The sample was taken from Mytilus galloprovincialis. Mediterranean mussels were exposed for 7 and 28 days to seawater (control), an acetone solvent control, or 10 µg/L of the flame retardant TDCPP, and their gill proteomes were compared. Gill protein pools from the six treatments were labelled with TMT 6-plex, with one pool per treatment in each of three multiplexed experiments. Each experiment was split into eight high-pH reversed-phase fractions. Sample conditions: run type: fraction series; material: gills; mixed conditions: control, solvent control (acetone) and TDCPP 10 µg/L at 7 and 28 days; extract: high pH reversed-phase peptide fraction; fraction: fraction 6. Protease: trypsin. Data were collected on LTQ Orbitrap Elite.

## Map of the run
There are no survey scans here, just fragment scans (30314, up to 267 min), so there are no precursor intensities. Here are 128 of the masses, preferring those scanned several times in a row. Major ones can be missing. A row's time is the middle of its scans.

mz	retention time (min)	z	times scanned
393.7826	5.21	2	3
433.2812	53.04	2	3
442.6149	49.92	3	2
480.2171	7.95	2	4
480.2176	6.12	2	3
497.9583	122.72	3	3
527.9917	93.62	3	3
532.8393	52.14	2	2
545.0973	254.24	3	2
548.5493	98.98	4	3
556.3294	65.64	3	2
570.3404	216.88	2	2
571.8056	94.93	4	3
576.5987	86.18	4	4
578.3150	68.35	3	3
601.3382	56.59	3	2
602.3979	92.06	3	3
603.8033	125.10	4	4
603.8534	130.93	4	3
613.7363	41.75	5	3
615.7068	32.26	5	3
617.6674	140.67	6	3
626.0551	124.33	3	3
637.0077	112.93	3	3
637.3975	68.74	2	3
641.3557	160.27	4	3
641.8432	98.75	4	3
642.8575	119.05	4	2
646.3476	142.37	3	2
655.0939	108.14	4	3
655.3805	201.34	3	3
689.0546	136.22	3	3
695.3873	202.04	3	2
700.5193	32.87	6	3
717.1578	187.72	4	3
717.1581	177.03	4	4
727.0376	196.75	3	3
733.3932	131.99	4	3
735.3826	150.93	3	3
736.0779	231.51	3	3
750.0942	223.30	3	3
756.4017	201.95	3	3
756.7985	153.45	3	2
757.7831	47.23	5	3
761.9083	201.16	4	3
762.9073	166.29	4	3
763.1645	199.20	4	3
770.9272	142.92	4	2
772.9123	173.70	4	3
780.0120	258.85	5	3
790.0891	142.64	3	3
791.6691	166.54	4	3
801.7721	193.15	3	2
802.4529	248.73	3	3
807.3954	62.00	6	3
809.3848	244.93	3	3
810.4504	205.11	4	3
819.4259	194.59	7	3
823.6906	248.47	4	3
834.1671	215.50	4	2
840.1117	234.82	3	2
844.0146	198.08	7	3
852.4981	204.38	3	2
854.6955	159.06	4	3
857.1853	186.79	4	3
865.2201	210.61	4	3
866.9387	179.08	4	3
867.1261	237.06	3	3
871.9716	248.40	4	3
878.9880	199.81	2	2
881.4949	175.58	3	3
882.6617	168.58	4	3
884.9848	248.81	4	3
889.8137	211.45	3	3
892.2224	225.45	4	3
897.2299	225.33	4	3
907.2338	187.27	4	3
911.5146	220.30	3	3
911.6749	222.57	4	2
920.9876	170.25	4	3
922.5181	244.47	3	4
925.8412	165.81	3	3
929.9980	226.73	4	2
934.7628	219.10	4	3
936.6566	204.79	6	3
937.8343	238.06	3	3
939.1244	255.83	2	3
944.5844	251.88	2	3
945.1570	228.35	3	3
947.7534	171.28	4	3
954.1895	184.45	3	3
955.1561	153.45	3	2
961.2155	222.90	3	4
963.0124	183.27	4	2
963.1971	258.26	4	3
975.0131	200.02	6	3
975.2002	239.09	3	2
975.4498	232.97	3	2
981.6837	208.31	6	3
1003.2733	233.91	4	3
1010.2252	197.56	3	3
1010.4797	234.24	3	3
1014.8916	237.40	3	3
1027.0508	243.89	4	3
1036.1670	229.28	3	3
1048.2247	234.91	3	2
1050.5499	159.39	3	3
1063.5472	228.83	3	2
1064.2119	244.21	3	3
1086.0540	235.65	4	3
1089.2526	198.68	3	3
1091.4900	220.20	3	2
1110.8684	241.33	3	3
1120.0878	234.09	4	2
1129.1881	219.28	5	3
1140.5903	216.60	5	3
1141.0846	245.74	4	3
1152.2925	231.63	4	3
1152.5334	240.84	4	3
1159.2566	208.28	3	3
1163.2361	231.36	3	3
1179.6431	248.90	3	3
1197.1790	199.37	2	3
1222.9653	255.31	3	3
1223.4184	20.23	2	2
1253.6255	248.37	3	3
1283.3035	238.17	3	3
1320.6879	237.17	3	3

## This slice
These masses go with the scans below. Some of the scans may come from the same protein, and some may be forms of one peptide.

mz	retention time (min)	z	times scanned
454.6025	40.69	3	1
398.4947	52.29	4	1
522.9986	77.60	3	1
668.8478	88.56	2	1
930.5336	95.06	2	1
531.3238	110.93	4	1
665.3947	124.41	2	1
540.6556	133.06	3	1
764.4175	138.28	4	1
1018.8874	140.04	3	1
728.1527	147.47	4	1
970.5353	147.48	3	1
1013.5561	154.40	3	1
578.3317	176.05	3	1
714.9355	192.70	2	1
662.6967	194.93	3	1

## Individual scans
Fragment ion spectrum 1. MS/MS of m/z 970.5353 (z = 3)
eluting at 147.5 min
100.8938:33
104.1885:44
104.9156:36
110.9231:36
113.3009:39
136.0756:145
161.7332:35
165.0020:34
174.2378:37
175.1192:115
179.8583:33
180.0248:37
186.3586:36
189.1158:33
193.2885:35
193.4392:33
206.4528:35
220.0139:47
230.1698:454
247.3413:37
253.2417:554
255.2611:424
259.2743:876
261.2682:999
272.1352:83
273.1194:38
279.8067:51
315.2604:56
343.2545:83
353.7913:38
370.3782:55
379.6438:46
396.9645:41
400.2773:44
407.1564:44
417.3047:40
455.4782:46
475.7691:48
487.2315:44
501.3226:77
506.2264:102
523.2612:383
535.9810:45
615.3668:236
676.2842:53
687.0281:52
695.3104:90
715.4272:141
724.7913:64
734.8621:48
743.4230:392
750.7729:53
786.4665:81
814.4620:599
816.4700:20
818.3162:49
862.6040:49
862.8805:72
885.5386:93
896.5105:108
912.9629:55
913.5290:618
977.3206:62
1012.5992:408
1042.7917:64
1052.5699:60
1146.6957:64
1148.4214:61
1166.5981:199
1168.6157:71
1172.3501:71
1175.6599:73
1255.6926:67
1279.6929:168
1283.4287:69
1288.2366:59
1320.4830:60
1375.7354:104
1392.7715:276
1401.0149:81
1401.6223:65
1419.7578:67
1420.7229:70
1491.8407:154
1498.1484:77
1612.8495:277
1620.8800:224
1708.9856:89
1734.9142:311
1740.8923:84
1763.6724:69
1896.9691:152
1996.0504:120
Possible identities:
1. [TMT6plex]-LGTNQAVVYNEVLLNK[TMT6plex]GDAYNR, very strong, 99%
From: Putative C1q domain containing protein MgC1q15 (MgC1q15, F0V452)
Ions assigned: 175.12 = y1 +R | 523.26 = y4 +AYN | 695.31 = y6 +GD | 1052.57 = y7 +K[TMT6plex] | 1166.60 = y8 +N | 1279.69 = y9 +L | 1392.77 = y10 +L | 1491.84 = y11 +V | 1620.88 = y12 +E | 1734.91 = y13 +N | 343.25 = b1 +[TMT6plex]-L | 400.28 = b2 +G | 501.32 = b3 +T | 615.37 = b4 +N | 743.42 = b5 +Q | 814.46 = b6 +A | 913.53 = b7 +V | 1012.60 = b8 +V | 1175.66 = b9 +Y | 272.14 = y2-NH3 | 1375.74 = y10-NH3 | 896.51 = b7-NH3 | 315.26 = a1 | 715.43 = a5 | 786.47 = a6 | 885.54 = a7 | 273.12 = int(GTN) | 407.16 = int(YNE) | 506.23 = int(VYNE) | 136.08 = imm. Y | 230.17 = intact tag

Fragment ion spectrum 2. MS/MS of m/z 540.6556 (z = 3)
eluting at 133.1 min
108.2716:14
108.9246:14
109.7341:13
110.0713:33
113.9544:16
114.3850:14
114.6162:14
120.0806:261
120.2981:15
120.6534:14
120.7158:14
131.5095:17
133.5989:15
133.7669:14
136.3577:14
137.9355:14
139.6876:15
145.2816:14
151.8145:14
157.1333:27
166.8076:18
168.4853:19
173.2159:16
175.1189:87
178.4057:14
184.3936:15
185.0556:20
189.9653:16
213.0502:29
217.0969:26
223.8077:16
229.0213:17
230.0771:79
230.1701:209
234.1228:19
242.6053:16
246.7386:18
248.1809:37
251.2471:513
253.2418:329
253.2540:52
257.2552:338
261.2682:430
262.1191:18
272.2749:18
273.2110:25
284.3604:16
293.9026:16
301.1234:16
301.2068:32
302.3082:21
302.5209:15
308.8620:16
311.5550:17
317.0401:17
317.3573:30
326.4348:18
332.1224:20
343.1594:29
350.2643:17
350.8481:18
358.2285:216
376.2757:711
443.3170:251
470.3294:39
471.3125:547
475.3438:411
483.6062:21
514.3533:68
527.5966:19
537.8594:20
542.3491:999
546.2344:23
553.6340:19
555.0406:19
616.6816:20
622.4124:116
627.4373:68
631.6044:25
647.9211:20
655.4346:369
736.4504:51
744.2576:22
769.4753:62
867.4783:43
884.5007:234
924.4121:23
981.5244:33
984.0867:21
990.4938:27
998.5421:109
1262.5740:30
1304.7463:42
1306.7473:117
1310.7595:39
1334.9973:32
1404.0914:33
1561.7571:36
Possible identities:
1. [TMT6plex]-AGIALNDNFVK[TMT6plex], very strong, 99%
From: Glyceraldehyde-3-phosphate dehydrogenase (MGAL_10B004219, A0A8B6DZ81)
Ions assigned: 376.28 = y1 +K[TMT6plex] | 475.34 = y2 +V | 622.41 = y3 +F | 736.45 = y4 +N | 301.21 = b1 +[TMT6plex]-A | 358.23 = b2 +G | 471.31 = b3 +I | 542.35 = b4 +A | 655.43 = b5 +L | 769.48 = b6 +N | 884.50 = b7 +D | 998.54 = b8 +N | 867.48 = b7-NH3 | 981.52 = b8-NH3 | 273.21 = a1 | 443.32 = a3 | 514.35 = a4 | 627.44 = a5 | 230.08 = int(ND) | 234.12 = int(NF-CO) | 262.12 = int(NF) | 343.16 = int(LND) | 120.08 = imm. F | 230.17 = intact tag

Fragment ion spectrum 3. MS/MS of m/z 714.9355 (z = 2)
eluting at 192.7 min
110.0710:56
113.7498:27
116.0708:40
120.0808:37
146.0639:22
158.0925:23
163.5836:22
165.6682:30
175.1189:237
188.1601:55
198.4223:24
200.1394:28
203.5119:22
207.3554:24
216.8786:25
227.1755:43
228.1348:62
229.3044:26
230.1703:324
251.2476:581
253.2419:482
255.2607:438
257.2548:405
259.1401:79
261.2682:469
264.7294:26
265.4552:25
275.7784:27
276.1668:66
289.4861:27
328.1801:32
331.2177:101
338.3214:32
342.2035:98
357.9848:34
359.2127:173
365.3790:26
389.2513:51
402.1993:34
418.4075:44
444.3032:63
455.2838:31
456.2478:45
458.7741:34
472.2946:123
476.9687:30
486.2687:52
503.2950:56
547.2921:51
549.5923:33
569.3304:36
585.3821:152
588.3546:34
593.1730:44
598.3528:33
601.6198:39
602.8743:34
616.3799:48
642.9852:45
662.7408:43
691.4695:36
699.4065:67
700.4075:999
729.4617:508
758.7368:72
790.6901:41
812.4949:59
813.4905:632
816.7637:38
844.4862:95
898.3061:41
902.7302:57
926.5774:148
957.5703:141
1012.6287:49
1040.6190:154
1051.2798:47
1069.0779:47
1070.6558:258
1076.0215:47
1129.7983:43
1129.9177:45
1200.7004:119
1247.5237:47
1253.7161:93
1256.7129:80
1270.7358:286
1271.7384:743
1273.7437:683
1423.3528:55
Possible identities:
1. [TMT6plex]-ELLDLINITR, very strong, 99%
From: DUF4515 domain-containing protein (MGAL_10B015599, A0A8B6BT61)
Ions assigned: 175.12 = y1 +R | 276.17 = y2 +T | 389.25 = y3 +I | 503.30 = y4 +N | 616.38 = y5 +I | 729.46 = y6 +L | 844.49 = y7 +D | 957.57 = y8 +L | 1070.66 = y9 +L | 359.21 = b1 +[TMT6plex]-E | 472.29 = b2 +L | 585.38 = b3 +L | 700.41 = b4 +D | 813.49 = b5 +L | 926.58 = b6 +I | 1040.62 = b7 +N | 158.09 = y1-NH3 | 259.14 = y2-NH3 | 486.27 = y4-NH3 | 331.22 = a1 | 444.30 = a2 | 1012.63 = a7 | 342.20 = int(LLD) | 455.28 = int(LLDL) | 456.25 = int(DLIN) | 230.17 = intact tag

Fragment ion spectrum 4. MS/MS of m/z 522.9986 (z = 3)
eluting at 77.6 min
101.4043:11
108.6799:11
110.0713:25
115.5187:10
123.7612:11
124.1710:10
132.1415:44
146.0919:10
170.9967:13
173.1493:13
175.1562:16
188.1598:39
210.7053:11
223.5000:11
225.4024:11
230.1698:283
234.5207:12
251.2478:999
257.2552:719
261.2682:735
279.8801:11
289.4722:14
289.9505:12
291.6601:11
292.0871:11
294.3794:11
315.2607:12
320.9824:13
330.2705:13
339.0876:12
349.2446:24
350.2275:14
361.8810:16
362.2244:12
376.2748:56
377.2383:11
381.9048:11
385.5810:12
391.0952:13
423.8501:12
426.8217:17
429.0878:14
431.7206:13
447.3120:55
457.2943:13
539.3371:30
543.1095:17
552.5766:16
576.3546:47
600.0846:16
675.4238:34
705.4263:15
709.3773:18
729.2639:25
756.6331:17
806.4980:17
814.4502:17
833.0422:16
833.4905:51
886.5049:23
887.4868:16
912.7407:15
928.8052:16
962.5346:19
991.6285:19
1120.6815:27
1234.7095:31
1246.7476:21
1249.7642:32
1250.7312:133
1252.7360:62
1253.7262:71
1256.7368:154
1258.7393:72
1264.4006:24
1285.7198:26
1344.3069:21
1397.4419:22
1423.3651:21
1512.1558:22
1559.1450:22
Possible identities:
1. [TMT6plex]-FK[TMT6plex]GTVEAK[TMT6plex], strong, 90%
From: Glyceraldehyde-3-phosphate dehydrogenase (MGAL_10B004219, A0A8B6DZ81)
Ions assigned: 376.27 = y1 +K[TMT6plex] | 447.31 = y2 +A | 576.35 = y3 +E | 675.42 = y4 +V | 833.49 = y6 +GT | 377.24 = b1 +[TMT6plex]-F | 991.63 = b5 | 1120.68 = b6 +E | 349.24 = a1 | 230.17 = intact tag

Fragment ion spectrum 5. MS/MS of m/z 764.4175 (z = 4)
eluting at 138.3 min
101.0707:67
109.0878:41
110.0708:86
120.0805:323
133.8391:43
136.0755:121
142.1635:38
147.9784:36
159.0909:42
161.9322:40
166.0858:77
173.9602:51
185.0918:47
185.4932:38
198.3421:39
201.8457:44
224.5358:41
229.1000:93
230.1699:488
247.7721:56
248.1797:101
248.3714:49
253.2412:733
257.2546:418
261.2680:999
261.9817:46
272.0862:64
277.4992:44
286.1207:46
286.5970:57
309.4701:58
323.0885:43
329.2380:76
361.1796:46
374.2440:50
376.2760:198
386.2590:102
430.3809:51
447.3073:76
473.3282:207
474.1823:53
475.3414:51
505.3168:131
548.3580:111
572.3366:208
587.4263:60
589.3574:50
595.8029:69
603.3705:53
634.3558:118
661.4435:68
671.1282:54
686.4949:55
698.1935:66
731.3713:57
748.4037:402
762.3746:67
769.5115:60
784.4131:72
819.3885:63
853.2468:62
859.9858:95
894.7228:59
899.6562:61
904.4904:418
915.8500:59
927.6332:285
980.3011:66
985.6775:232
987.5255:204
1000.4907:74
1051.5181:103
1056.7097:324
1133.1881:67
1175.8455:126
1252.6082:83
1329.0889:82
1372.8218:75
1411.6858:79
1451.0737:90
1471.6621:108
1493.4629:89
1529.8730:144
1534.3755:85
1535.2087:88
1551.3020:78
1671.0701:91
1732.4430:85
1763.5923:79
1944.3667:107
Possible identities:
1. [TMT6plex]-K[TMT6plex]VVISAPSSDSPMFVM[Oxidation]GVNEEK[TMT6plex], strong, 85%
2. [TMT6plex]-K[TMT6plex]VVISAPSSDSPM[Oxidation]FVMGVNEEK[TMT6plex], very weak, 10%
Localization is not certain.
From: Glyceraldehyde-3-phosphate dehydrogenase (MGAL_10B004219, A0A8B6DZ81)
Ions assigned under the best match: 376.28 = y1 +K[TMT6plex] | 505.32 = y2 +E | 634.36 = y3 +E | 748.40 = y4 +N | 904.49 = y6 +GV | 1051.52 = y7 +M[Oxidation] | 587.43 = b1 +[TMT6plex]-K[TMT6plex] | 686.49 = b2 +V | 985.68 = b5 +VIS | 1056.71 = b6 +A | 1529.87 = b11 | 731.37 = y4-NH3 | 987.53 = y7-CH4SO | 1411.69 = y10-NH3 | 474.18 = int(PSSDS) | 120.08 = imm. F | 230.17 = intact tag

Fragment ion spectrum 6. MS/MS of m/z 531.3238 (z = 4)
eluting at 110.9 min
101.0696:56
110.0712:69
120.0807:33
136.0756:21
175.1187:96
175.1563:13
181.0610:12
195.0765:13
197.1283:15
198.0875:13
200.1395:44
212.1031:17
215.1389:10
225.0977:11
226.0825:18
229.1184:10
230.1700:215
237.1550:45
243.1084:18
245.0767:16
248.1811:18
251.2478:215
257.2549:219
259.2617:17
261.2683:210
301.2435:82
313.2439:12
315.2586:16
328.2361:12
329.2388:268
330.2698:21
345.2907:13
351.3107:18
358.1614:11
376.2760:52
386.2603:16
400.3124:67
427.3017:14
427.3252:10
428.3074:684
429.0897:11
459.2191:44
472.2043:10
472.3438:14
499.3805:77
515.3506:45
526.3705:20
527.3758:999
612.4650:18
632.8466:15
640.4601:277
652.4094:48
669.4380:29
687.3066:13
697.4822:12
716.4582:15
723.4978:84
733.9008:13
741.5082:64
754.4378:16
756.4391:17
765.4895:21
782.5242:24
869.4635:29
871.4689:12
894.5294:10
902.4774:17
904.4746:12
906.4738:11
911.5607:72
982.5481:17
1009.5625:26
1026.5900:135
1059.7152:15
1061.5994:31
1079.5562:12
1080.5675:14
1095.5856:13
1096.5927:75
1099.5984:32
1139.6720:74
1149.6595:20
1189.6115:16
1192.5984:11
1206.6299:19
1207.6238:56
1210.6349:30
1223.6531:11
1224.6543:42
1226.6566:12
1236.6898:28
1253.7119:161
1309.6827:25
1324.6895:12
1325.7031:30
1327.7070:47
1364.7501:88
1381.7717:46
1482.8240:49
Possible identities:
1. [TMT6plex]-VVVITQNIDELHK[TMT6plex]R, very strong, 99%
From: NAD-dependent protein deacylase (MGAL_10B020196, A0A8B6D7Z2)
Ions assigned: 175.12 = y1 +R | 669.44 = y3 +HK[TMT6plex] | 782.52 = y4 +L | 911.56 = y5 +E | 1026.59 = y6 +D | 1139.67 = y7 +I | 1253.71 = y8 +N | 1381.77 = y9 +Q | 1482.82 = y10 +T | 329.24 = b1 +[TMT6plex]-V | 428.31 = b2 +V | 527.38 = b3 +V | 640.46 = b4 +I | 741.51 = b5 +T | 515.35 = y2-NH3 | 652.41 = y3-NH3 | 765.49 = y4-NH3 | 894.53 = y5-NH3 | 1009.56 = y6-NH3 | 1236.69 = y8-NH3 | 1364.75 = y9-NH3 | 723.50 = b5-H2O | 301.24 = a1 | 400.31 = a2 | 499.38 = a3 | 612.47 = a4 | 197.13 = int(IT-H2O) | 215.14 = int(IT) | 229.12 = int(ID) | 243.11 = int(QN) | 245.08 = int(DE) | 358.16 = int(IDE) | 472.20 = int(NIDE) | 101.07 = imm. Q | 110.07 = imm. H | 230.17 = intact tag

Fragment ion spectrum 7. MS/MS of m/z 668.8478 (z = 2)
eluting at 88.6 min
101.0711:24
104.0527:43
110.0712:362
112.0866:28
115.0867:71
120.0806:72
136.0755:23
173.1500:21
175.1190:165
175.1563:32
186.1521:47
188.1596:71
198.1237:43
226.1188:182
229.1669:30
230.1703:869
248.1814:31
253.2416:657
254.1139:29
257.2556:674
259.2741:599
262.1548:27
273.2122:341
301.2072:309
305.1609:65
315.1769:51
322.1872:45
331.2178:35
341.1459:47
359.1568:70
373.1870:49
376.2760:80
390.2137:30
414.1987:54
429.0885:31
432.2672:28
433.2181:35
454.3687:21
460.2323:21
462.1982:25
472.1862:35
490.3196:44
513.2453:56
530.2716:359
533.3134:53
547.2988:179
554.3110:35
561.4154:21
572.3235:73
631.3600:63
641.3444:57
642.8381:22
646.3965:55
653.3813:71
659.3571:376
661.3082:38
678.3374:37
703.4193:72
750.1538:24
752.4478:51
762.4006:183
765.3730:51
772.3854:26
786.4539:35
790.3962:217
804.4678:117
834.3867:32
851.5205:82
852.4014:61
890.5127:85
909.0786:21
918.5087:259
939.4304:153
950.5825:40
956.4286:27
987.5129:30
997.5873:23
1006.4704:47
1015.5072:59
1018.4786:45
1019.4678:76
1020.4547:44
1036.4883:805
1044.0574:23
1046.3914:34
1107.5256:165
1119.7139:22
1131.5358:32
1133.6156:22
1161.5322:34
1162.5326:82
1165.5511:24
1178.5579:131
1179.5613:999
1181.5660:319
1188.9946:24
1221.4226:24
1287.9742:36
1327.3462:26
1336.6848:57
Possible identities:
1. [TMT6plex]-APSSSMPQFR, very strong, 99%
From: NAD-dependent protein deacylase (MGAL_10B020196, A0A8B6D7Z2)
Ions assigned: 175.12 = y1 +R | 322.19 = y2 +F | 547.30 = y4 +PQ | 678.34 = y5 +M | 765.37 = y6 +S | 852.40 = y7 +S | 939.43 = y8 +S | 1036.49 = y9 +P | 301.21 = b1 +[TMT6plex]-A | 572.32 = b4 +PSS | 659.36 = b5 +S | 790.40 = b6 +M | 1015.51 = b8 +PQ | 305.16 = y2-NH3 | 433.22 = y3-NH3 | 530.27 = y4-NH3 | 661.31 = y5-NH3 | 834.39 = y7-H2O | 1018.48 = y9-H2O | 1019.47 = y9-NH3 | 554.31 = b4-H2O | 641.34 = b5-H2O | 772.39 = b6-H2O | 273.21 = a1 | 631.36 = a5 | 762.40 = a6 | 987.51 = a8 | 1336.68 = p | 359.16 = int(PSSS) | 373.19 = int(PQF) | 101.07 = imm. Q | 104.05 = imm. M | 112.09 = imm. R-NH3 | 120.08 = imm. F | 230.17 = intact tag

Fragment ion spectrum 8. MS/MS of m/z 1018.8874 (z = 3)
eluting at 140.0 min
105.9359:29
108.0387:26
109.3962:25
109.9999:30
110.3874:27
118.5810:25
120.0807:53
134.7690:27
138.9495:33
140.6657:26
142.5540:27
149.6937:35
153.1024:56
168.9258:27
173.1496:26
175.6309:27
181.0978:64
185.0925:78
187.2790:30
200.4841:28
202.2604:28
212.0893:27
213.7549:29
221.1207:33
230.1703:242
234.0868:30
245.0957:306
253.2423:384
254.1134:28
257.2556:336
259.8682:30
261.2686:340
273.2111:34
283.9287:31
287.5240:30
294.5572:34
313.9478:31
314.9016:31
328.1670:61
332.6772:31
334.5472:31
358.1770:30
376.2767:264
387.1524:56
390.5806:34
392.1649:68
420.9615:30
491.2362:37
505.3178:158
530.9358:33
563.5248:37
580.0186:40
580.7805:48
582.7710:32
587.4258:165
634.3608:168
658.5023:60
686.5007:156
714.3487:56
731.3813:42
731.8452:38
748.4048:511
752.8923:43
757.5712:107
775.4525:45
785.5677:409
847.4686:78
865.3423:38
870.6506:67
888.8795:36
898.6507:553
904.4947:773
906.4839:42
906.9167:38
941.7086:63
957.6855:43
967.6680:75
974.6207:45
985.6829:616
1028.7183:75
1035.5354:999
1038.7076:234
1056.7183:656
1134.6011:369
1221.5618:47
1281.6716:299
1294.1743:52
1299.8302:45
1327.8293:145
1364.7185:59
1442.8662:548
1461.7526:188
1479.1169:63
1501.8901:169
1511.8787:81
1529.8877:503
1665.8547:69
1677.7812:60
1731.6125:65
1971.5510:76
The same neutral mass as scan 5, at another charge, but 2 min later. A modification may sit on another residue here, which would move the fragments between the two sites. Recurring here: that scan's b5, b6, b11, y1, y2, y3, y4 and y6.
Possible identities:
1. [TMT6plex]-K[TMT6plex]VVISAPSSDSPM[Oxidation]FVMGVNEEK[TMT6plex], very strong, 99%
From: Glyceraldehyde-3-phosphate dehydrogenase (MGAL_10B004219, A0A8B6DZ81)
Ions assigned: 376.28 = y1 +K[TMT6plex] | 505.32 = y2 +E | 634.36 = y3 +E | 748.40 = y4 +N | 847.47 = y5 +V | 904.49 = y6 +G | 1035.54 = y7 +M | 1134.60 = y8 +V | 1281.67 = y9 +F | 587.43 = b1 +[TMT6plex]-K[TMT6plex] | 686.50 = b2 +V | 785.57 = b3 +V | 898.65 = b4 +I | 985.68 = b5 +S | 1056.72 = b6 +A | 1327.83 = b9 +PSS | 1442.87 = b10 +D | 1529.89 = b11 +S | 731.38 = y4-NH3 | 1461.75 = y11-CH4SO | 967.67 = b5-H2O | 1038.71 = b6-H2O | 1511.88 = b11-H2O | 658.50 = a2 | 757.57 = a3 | 870.65 = a4 | 957.69 = a5 | 1028.72 = a6 | 185.09 = int(PS) | 245.10 = int(PM[Oxidation]) | 387.15 = int(PSSD) | 392.16 = int(PM[Oxidation]F) | 491.24 = int(PM[Oxidation]FV) | 120.08 = imm. F | 230.17 = intact tag

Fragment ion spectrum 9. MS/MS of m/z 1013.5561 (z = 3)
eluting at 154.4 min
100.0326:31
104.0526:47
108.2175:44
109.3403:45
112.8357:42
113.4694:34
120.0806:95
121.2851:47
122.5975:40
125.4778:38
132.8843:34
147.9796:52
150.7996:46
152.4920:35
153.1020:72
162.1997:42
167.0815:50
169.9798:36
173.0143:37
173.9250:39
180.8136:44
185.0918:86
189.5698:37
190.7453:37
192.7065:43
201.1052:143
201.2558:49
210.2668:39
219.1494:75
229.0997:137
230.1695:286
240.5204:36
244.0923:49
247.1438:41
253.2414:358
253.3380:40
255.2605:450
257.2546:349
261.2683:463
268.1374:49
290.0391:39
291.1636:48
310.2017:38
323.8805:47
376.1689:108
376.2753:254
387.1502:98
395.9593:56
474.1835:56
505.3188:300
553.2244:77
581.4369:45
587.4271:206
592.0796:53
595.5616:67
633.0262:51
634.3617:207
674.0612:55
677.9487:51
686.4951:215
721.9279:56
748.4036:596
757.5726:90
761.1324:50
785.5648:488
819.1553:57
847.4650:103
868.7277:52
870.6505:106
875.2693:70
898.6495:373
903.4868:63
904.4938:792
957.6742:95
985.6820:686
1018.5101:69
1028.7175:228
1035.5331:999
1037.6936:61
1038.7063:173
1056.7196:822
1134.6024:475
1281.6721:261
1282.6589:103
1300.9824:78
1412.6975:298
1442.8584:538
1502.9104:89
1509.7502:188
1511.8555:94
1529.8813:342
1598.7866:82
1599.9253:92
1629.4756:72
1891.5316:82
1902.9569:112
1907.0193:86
Against scan 8, the neutral mass is about 15.99 Da lighter. Shared peaks include that scan's y2, y3, y4, y5, y6, y7, y8 and y9.
Possible identities:
1. [TMT6plex]-K[TMT6plex]VVISAPSSDSPMFVMGVNEEK[TMT6plex], very strong, 99%
From: Glyceraldehyde-3-phosphate dehydrogenase (MGAL_10B004219, A0A8B6DZ81)
Ions assigned: 376.28 = y1 +K[TMT6plex] | 505.32 = y2 +E | 634.36 = y3 +E | 748.40 = y4 +N | 847.47 = y5 +V | 904.49 = y6 +G | 1035.53 = y7 +M | 1134.60 = y8 +V | 1281.67 = y9 +F | 1412.70 = y10 +M | 1509.75 = y11 +P | 587.43 = b1 +[TMT6plex]-K[TMT6plex] | 686.50 = b2 +V | 785.56 = b3 +V | 898.65 = b4 +I | 985.68 = b5 +S | 1056.72 = b6 +A | 1442.86 = b10 | 721.93 = b10^2 | 1529.88 = b11 +S | 1018.51 = y7-NH3 | 1038.71 = b6-H2O | 757.57 = a3 | 870.65 = a4 | 1028.72 = a6 | 167.08 = int(PS-H2O) | 185.09 = int(PS) | 201.11 = int(PM-CO) | 219.15 = int(FV-CO) | 229.10 = int(PM) | 244.09 = int(NE) | 247.14 = int(FV) | 376.17 = int(PMF) | 387.15 = int(PSSD) | 474.18 = int(PSSDS) | 104.05 = imm. M | 120.08 = imm. F | 230.17 = intact tag

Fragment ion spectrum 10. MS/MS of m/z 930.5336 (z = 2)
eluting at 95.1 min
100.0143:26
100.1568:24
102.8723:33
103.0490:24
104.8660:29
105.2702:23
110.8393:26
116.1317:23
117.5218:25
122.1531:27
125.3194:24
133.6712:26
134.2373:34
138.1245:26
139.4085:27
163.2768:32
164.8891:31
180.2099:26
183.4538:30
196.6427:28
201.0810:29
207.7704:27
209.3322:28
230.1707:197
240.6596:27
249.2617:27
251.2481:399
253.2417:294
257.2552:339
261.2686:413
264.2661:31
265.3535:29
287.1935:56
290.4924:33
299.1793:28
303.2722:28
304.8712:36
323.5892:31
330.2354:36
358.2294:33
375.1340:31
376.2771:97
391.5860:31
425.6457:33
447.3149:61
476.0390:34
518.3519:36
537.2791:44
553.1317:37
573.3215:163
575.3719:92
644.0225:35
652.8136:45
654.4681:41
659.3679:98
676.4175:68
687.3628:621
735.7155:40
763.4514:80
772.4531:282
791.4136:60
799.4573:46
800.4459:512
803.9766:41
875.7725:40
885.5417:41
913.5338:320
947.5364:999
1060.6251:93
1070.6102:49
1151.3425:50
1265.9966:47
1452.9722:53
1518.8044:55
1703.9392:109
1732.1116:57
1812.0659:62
Possible identities:
1. [TMT6plex]-GASQNIIPSSTGAAK[TMT6plex], very strong, 99%
From: Glyceraldehyde-3-phosphate dehydrogenase (MGAL_10B004219, A0A8B6DZ81)
Ions assigned: 376.28 = y1 +K[TMT6plex] | 447.31 = y2 +A | 518.35 = y3 +A | 575.37 = y4 +G | 676.42 = y5 +T | 763.45 = y6 +S | 947.54 = y8 +PS | 1060.63 = y9 +I | 287.19 = b1 +[TMT6plex]-G | 358.23 = b2 +A | 573.32 = b4 +SQ | 687.36 = b5 +N | 800.45 = b6 +I | 913.53 = b7 +I | 330.24 = a2 | 659.37 = a5 | 772.45 = a6 | 885.54 = a7 | 230.17 = intact tag

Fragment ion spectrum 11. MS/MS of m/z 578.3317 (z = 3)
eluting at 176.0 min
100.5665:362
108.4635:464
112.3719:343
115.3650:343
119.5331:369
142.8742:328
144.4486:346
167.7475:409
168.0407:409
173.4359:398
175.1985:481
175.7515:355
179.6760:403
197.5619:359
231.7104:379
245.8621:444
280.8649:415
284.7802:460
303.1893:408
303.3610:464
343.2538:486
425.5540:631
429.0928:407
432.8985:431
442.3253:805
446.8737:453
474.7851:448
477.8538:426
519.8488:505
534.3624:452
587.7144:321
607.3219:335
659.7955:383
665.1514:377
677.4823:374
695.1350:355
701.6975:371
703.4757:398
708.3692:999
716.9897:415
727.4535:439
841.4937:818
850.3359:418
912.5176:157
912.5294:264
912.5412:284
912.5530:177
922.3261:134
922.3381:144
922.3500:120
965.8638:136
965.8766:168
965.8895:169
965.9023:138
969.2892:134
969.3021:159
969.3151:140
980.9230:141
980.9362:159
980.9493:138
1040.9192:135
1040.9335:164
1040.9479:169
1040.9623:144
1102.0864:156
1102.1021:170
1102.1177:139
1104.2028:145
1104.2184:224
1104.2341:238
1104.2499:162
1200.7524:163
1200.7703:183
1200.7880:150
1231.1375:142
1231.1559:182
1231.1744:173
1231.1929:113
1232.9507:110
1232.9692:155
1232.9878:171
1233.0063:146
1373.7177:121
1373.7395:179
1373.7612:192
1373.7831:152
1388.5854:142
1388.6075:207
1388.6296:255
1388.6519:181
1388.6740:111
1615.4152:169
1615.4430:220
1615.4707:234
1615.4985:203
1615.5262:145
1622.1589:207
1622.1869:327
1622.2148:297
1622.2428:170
Possible identities:
1. [TMT6plex]-LVIN[Deamidated]GNAITVFGER, weak, 60%
2. anything else, weak, 40%
From: Glyceraldehyde-3-phosphate dehydrogenase (MGAL_10B004219, A0A8B6DZ81), if the peptide is right
Ions assigned: 607.32 = y5 | 708.37 = y6 +T | 343.25 = b1 +[TMT6plex]-L | 442.33 = b2 +V | 727.45 = b5 +IN[Deamidated]G | 841.49 = b6 +N | 912.53 = b7 +A | 1373.72 = y13-NH3

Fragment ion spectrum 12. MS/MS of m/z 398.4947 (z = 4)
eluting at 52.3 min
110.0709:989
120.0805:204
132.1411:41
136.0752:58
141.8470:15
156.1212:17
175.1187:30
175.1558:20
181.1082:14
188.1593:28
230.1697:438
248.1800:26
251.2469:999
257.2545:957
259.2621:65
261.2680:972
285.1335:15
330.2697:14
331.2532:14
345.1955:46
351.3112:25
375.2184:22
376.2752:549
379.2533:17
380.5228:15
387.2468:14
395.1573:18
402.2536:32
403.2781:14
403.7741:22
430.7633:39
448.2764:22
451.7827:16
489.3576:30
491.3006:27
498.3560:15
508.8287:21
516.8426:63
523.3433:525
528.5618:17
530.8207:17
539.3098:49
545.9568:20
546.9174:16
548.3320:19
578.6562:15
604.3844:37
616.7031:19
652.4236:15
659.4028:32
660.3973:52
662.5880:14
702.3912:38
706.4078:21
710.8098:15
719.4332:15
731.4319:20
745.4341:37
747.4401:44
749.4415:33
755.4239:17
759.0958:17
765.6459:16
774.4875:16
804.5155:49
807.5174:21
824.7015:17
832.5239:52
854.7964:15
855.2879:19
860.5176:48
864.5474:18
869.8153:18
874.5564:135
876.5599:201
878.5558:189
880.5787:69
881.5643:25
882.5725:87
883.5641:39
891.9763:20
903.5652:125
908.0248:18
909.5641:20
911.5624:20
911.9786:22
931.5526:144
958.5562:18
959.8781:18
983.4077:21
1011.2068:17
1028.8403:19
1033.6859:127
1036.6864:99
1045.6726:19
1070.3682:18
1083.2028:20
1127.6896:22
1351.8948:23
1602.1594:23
Possible identities:
1. [TMT6plex]-DK[TMT6plex]ASAHFK[TMT6plex], very strong, 99%
From: Glyceraldehyde-3-phosphate dehydrogenase (MGAL_10B004219, A0A8B6DZ81)
Ions assigned: 376.28 = y1 +K[TMT6plex] | 523.34 = y2 +F | 660.40 = y3 +H | 731.43 = y4 +A | 345.20 = b1 +[TMT6plex]-D | 387.25 = b3^2 +K[TMT6plex]A | 860.52 = b4 +S | 430.76 = b4^2 | 931.55 = b5 +A | 832.52 = a4 | 903.57 = a5 | 110.07 = imm. H | 120.08 = imm. F | 230.17 = intact tag

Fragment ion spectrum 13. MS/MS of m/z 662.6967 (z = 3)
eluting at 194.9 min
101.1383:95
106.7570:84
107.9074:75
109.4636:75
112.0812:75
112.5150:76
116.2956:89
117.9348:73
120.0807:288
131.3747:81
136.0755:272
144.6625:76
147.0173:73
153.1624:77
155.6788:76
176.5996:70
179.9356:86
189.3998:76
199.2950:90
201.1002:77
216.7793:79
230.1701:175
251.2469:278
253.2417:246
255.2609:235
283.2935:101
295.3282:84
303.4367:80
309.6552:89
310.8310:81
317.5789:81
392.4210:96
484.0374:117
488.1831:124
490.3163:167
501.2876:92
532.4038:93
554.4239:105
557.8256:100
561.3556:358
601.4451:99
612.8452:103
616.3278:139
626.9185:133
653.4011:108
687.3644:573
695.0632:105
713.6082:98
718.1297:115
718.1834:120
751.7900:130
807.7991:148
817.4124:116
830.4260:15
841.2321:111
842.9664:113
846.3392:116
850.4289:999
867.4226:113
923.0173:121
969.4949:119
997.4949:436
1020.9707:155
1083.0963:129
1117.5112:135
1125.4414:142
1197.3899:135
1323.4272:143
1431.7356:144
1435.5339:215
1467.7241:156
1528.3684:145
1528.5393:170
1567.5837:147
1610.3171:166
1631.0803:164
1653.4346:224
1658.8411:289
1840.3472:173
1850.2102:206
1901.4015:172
Possible identities:
1. [TMT6plex]-AWEAYFVETVANK[TMT6plex], very strong, 99%
From: Uncharacterized protein (MGAL_10B000692, A0A8B6E764)
Ions assigned: 490.32 = y2 +NK[TMT6plex] | 561.36 = y3 +A | 616.33 = b3 +[TMT6plex]-AWE | 687.36 = b4 +A | 850.43 = b5 +Y | 997.49 = b6 +F | 969.49 = a6 | 120.08 = imm. F | 136.08 = imm. Y | 230.17 = intact tag

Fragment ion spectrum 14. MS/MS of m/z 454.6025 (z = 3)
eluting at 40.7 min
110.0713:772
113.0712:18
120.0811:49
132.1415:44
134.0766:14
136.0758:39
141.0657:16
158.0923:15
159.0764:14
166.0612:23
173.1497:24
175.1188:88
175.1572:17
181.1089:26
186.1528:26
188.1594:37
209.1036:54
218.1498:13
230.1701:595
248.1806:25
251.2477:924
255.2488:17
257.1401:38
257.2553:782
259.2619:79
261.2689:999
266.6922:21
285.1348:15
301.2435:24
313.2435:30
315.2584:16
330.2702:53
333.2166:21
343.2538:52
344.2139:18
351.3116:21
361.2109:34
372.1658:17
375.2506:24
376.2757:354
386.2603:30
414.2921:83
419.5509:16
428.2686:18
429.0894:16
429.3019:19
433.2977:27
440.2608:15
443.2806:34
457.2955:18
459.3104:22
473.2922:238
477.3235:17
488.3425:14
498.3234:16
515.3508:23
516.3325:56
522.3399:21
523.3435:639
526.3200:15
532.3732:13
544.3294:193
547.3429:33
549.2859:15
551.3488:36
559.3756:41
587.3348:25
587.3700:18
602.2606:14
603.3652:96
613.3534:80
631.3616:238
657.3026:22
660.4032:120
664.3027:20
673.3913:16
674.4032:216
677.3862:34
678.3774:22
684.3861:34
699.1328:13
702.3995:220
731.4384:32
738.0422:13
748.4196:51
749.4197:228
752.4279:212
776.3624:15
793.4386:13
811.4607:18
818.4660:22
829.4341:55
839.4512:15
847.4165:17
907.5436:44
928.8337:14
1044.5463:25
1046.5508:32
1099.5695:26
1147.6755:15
Compared with scan 12, the neutral mass is about 229.16 Da lighter. Recurring here: scan 12's y1, y2, y3 and y4. Shifted by that mass: scan 12's b4 to 631.36, b5 to 702.40.
Possible identities:
1. DK[TMT6plex]ASAHFK[TMT6plex], very strong, 99%
From: Glyceraldehyde-3-phosphate dehydrogenase (MGAL_10B004219, A0A8B6DZ81)
Ions assigned: 376.28 = y1 +K[TMT6plex] | 523.34 = y2 +F | 660.40 = y3 +H | 731.44 = y4 +A | 818.47 = y5 +S | 473.29 = b2 +DK[TMT6plex] | 544.33 = b3 +A | 631.36 = b4 +S | 702.40 = b5 +A | 839.45 = b6 +H | 526.32 = b3-H2O | 613.35 = b4-H2O | 684.39 = b5-H2O | 516.33 = a3 | 603.37 = a4 | 674.40 = a5 | 811.46 = a6 | 587.37 = int(K[TMT6plex]ASA) | 110.07 = imm. H | 120.08 = imm. F | 230.17 = intact tag

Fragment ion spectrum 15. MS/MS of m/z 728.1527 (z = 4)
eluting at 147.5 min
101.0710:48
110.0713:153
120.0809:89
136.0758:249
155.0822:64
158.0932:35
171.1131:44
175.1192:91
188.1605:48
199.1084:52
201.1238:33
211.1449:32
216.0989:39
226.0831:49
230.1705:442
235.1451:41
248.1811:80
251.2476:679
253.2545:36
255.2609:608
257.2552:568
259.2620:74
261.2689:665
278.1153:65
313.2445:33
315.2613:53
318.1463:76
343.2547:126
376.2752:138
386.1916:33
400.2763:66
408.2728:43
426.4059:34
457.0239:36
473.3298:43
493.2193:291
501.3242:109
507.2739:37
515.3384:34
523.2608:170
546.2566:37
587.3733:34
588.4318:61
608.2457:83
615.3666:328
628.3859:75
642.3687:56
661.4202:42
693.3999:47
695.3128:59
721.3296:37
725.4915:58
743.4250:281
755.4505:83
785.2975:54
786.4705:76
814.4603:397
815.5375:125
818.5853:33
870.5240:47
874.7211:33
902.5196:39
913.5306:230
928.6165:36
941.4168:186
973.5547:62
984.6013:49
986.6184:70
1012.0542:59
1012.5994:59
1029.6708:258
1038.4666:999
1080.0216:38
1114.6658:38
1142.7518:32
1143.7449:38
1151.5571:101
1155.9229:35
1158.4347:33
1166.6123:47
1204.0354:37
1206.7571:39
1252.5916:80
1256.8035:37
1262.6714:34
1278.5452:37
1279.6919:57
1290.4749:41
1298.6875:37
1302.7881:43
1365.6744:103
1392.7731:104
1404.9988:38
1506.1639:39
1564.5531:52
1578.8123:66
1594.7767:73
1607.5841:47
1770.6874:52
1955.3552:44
Same neutral mass as scan 1, at another charge and at about the same time. Shared peaks include scan 1's b7, b8, y1, y4, y6, y8, y9 and y10.
Possible identities:
1. [TMT6plex]-LGTNQAVVYNEVLLNK[TMT6plex]GDAYNR, very strong, 99%
From: Putative C1q domain containing protein MgC1q15 (MgC1q15, F0V452)
Ions assigned: 175.12 = y1 +R | 523.26 = y4 +AYN | 695.31 = y6 +GD | 1166.61 = y8 +NK[TMT6plex] | 1279.69 = y9 +L | 1392.77 = y10 +L | 343.25 = b1 +[TMT6plex]-L | 400.28 = b2 +G | 501.32 = b3 +T | 615.37 = b4 +N | 743.43 = b5 +Q | 814.46 = b6 +A | 913.53 = b7 +V | 1012.60 = b8 +V | 158.09 = y1-NH3 | 1262.67 = y9-NH3 | 315.26 = a1 | 473.33 = a3 | 587.37 = a4 | 786.47 = a6 | 984.60 = a8 | 101.07 = imm. Q | 136.08 = imm. Y | 230.17 = intact tag

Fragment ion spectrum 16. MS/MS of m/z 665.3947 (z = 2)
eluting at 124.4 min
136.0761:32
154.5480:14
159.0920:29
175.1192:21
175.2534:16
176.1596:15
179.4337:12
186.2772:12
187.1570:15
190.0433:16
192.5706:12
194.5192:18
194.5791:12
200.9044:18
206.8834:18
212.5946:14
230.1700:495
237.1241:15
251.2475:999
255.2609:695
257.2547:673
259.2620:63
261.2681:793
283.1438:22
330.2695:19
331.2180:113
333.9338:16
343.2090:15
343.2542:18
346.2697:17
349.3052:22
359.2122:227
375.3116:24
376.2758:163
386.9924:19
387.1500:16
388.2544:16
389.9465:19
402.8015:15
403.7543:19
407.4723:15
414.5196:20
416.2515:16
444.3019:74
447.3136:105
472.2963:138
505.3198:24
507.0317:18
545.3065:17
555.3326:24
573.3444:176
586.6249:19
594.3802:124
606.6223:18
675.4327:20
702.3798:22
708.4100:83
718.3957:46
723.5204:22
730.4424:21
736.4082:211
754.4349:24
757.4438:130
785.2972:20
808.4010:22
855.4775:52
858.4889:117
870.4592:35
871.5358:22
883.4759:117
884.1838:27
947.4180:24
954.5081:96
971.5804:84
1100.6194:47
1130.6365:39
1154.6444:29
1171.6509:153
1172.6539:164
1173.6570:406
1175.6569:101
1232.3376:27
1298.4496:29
Possible identities:
1. [TMT6plex]-EITYFAK[TMT6plex], very strong, 99%
From: Lamin B (MGAL_10B030651, A0A8B6EC67)
Ions assigned: 376.28 = y1 +K[TMT6plex] | 447.31 = y2 +A | 594.38 = y3 +F | 757.44 = y4 +Y | 858.49 = y5 +T | 971.58 = y6 +I | 359.21 = b1 +[TMT6plex]-E | 472.30 = b2 +I | 573.34 = b3 +T | 736.41 = b4 +Y | 883.48 = b5 +F | 954.51 = b6 +A | 555.33 = b3-H2O | 718.40 = b4-H2O | 331.22 = a1 | 444.30 = a2 | 708.41 = a4 | 855.48 = a5 | 136.08 = imm. Y | 230.17 = intact tag

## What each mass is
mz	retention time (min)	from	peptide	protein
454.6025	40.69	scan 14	DK[TMT6plex]ASAHFK[TMT6plex]	Glyceraldehyde-3-phosphate dehydrogenase (A0A8B6DZ81)
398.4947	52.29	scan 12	[TMT6plex]-DK[TMT6plex]ASAHFK[TMT6plex]	Glyceraldehyde-3-phosphate dehydrogenase (A0A8B6DZ81)
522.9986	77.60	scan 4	[TMT6plex]-FK[TMT6plex]GTVEAK[TMT6plex]	Glyceraldehyde-3-phosphate dehydrogenase (A0A8B6DZ81)
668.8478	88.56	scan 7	[TMT6plex]-APSSSMPQFR	NAD-dependent protein deacylase (A0A8B6D7Z2)
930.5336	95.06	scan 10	[TMT6plex]-GASQNIIPSSTGAAK[TMT6plex]	Glyceraldehyde-3-phosphate dehydrogenase (A0A8B6DZ81)
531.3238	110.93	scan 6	[TMT6plex]-VVVITQNIDELHK[TMT6plex]R	NAD-dependent protein deacylase (A0A8B6D7Z2)
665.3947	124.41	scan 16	[TMT6plex]-EITYFAK[TMT6plex]	Lamin B (A0A8B6EC67)
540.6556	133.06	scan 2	[TMT6plex]-AGIALNDNFVK[TMT6plex]	Glyceraldehyde-3-phosphate dehydrogenase (A0A8B6DZ81)
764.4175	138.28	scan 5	[TMT6plex]-K[TMT6plex]VVISAPSSDSPMFVM[Oxidation]GVNEEK[TMT6plex] (site uncertain)	Glyceraldehyde-3-phosphate dehydrogenase (A0A8B6DZ81)
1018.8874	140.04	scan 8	[TMT6plex]-K[TMT6plex]VVISAPSSDSPM[Oxidation]FVMGVNEEK[TMT6plex]	Glyceraldehyde-3-phosphate dehydrogenase (A0A8B6DZ81)
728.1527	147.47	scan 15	[TMT6plex]-LGTNQAVVYNEVLLNK[TMT6plex]GDAYNR	MgC1q15
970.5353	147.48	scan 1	[TMT6plex]-LGTNQAVVYNEVLLNK[TMT6plex]GDAYNR	MgC1q15
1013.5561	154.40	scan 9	[TMT6plex]-K[TMT6plex]VVISAPSSDSPMFVMGVNEEK[TMT6plex]	Glyceraldehyde-3-phosphate dehydrogenase (A0A8B6DZ81)
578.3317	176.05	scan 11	[TMT6plex]-LVIN[Deamidated]GNAITVFGER (uncertain)	Glyceraldehyde-3-phosphate dehydrogenase (A0A8B6DZ81), if the peptide is right
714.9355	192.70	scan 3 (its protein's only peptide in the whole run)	[TMT6plex]-ELLDLINITR	DUF4515 domain-containing protein (A0A8B6BT61) (rests on one peptide)
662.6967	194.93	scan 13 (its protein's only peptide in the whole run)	[TMT6plex]-AWEAYFVETVANK[TMT6plex]	Uncharacterized protein (A0A8B6E764) (rests on one peptide)

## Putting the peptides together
- Scans 2, 4, 5, 8, 9, 10, 12 and 14: 5 peptides of Glyceraldehyde-3-phosphate dehydrogenase (MGAL_10B004219, A0A8B6DZ81). These scans cover residues 54-61, 104-111, 116-137, 199-213 and 297-307 of its 335 residues. Scan 11 may belong here too.
- Scans 6 and 7: 2 peptides of NAD-dependent protein deacylase (MGAL_10B020196, A0A8B6D7Z2). These scans cover residues 30-39 and 130-143 of its 304 residues.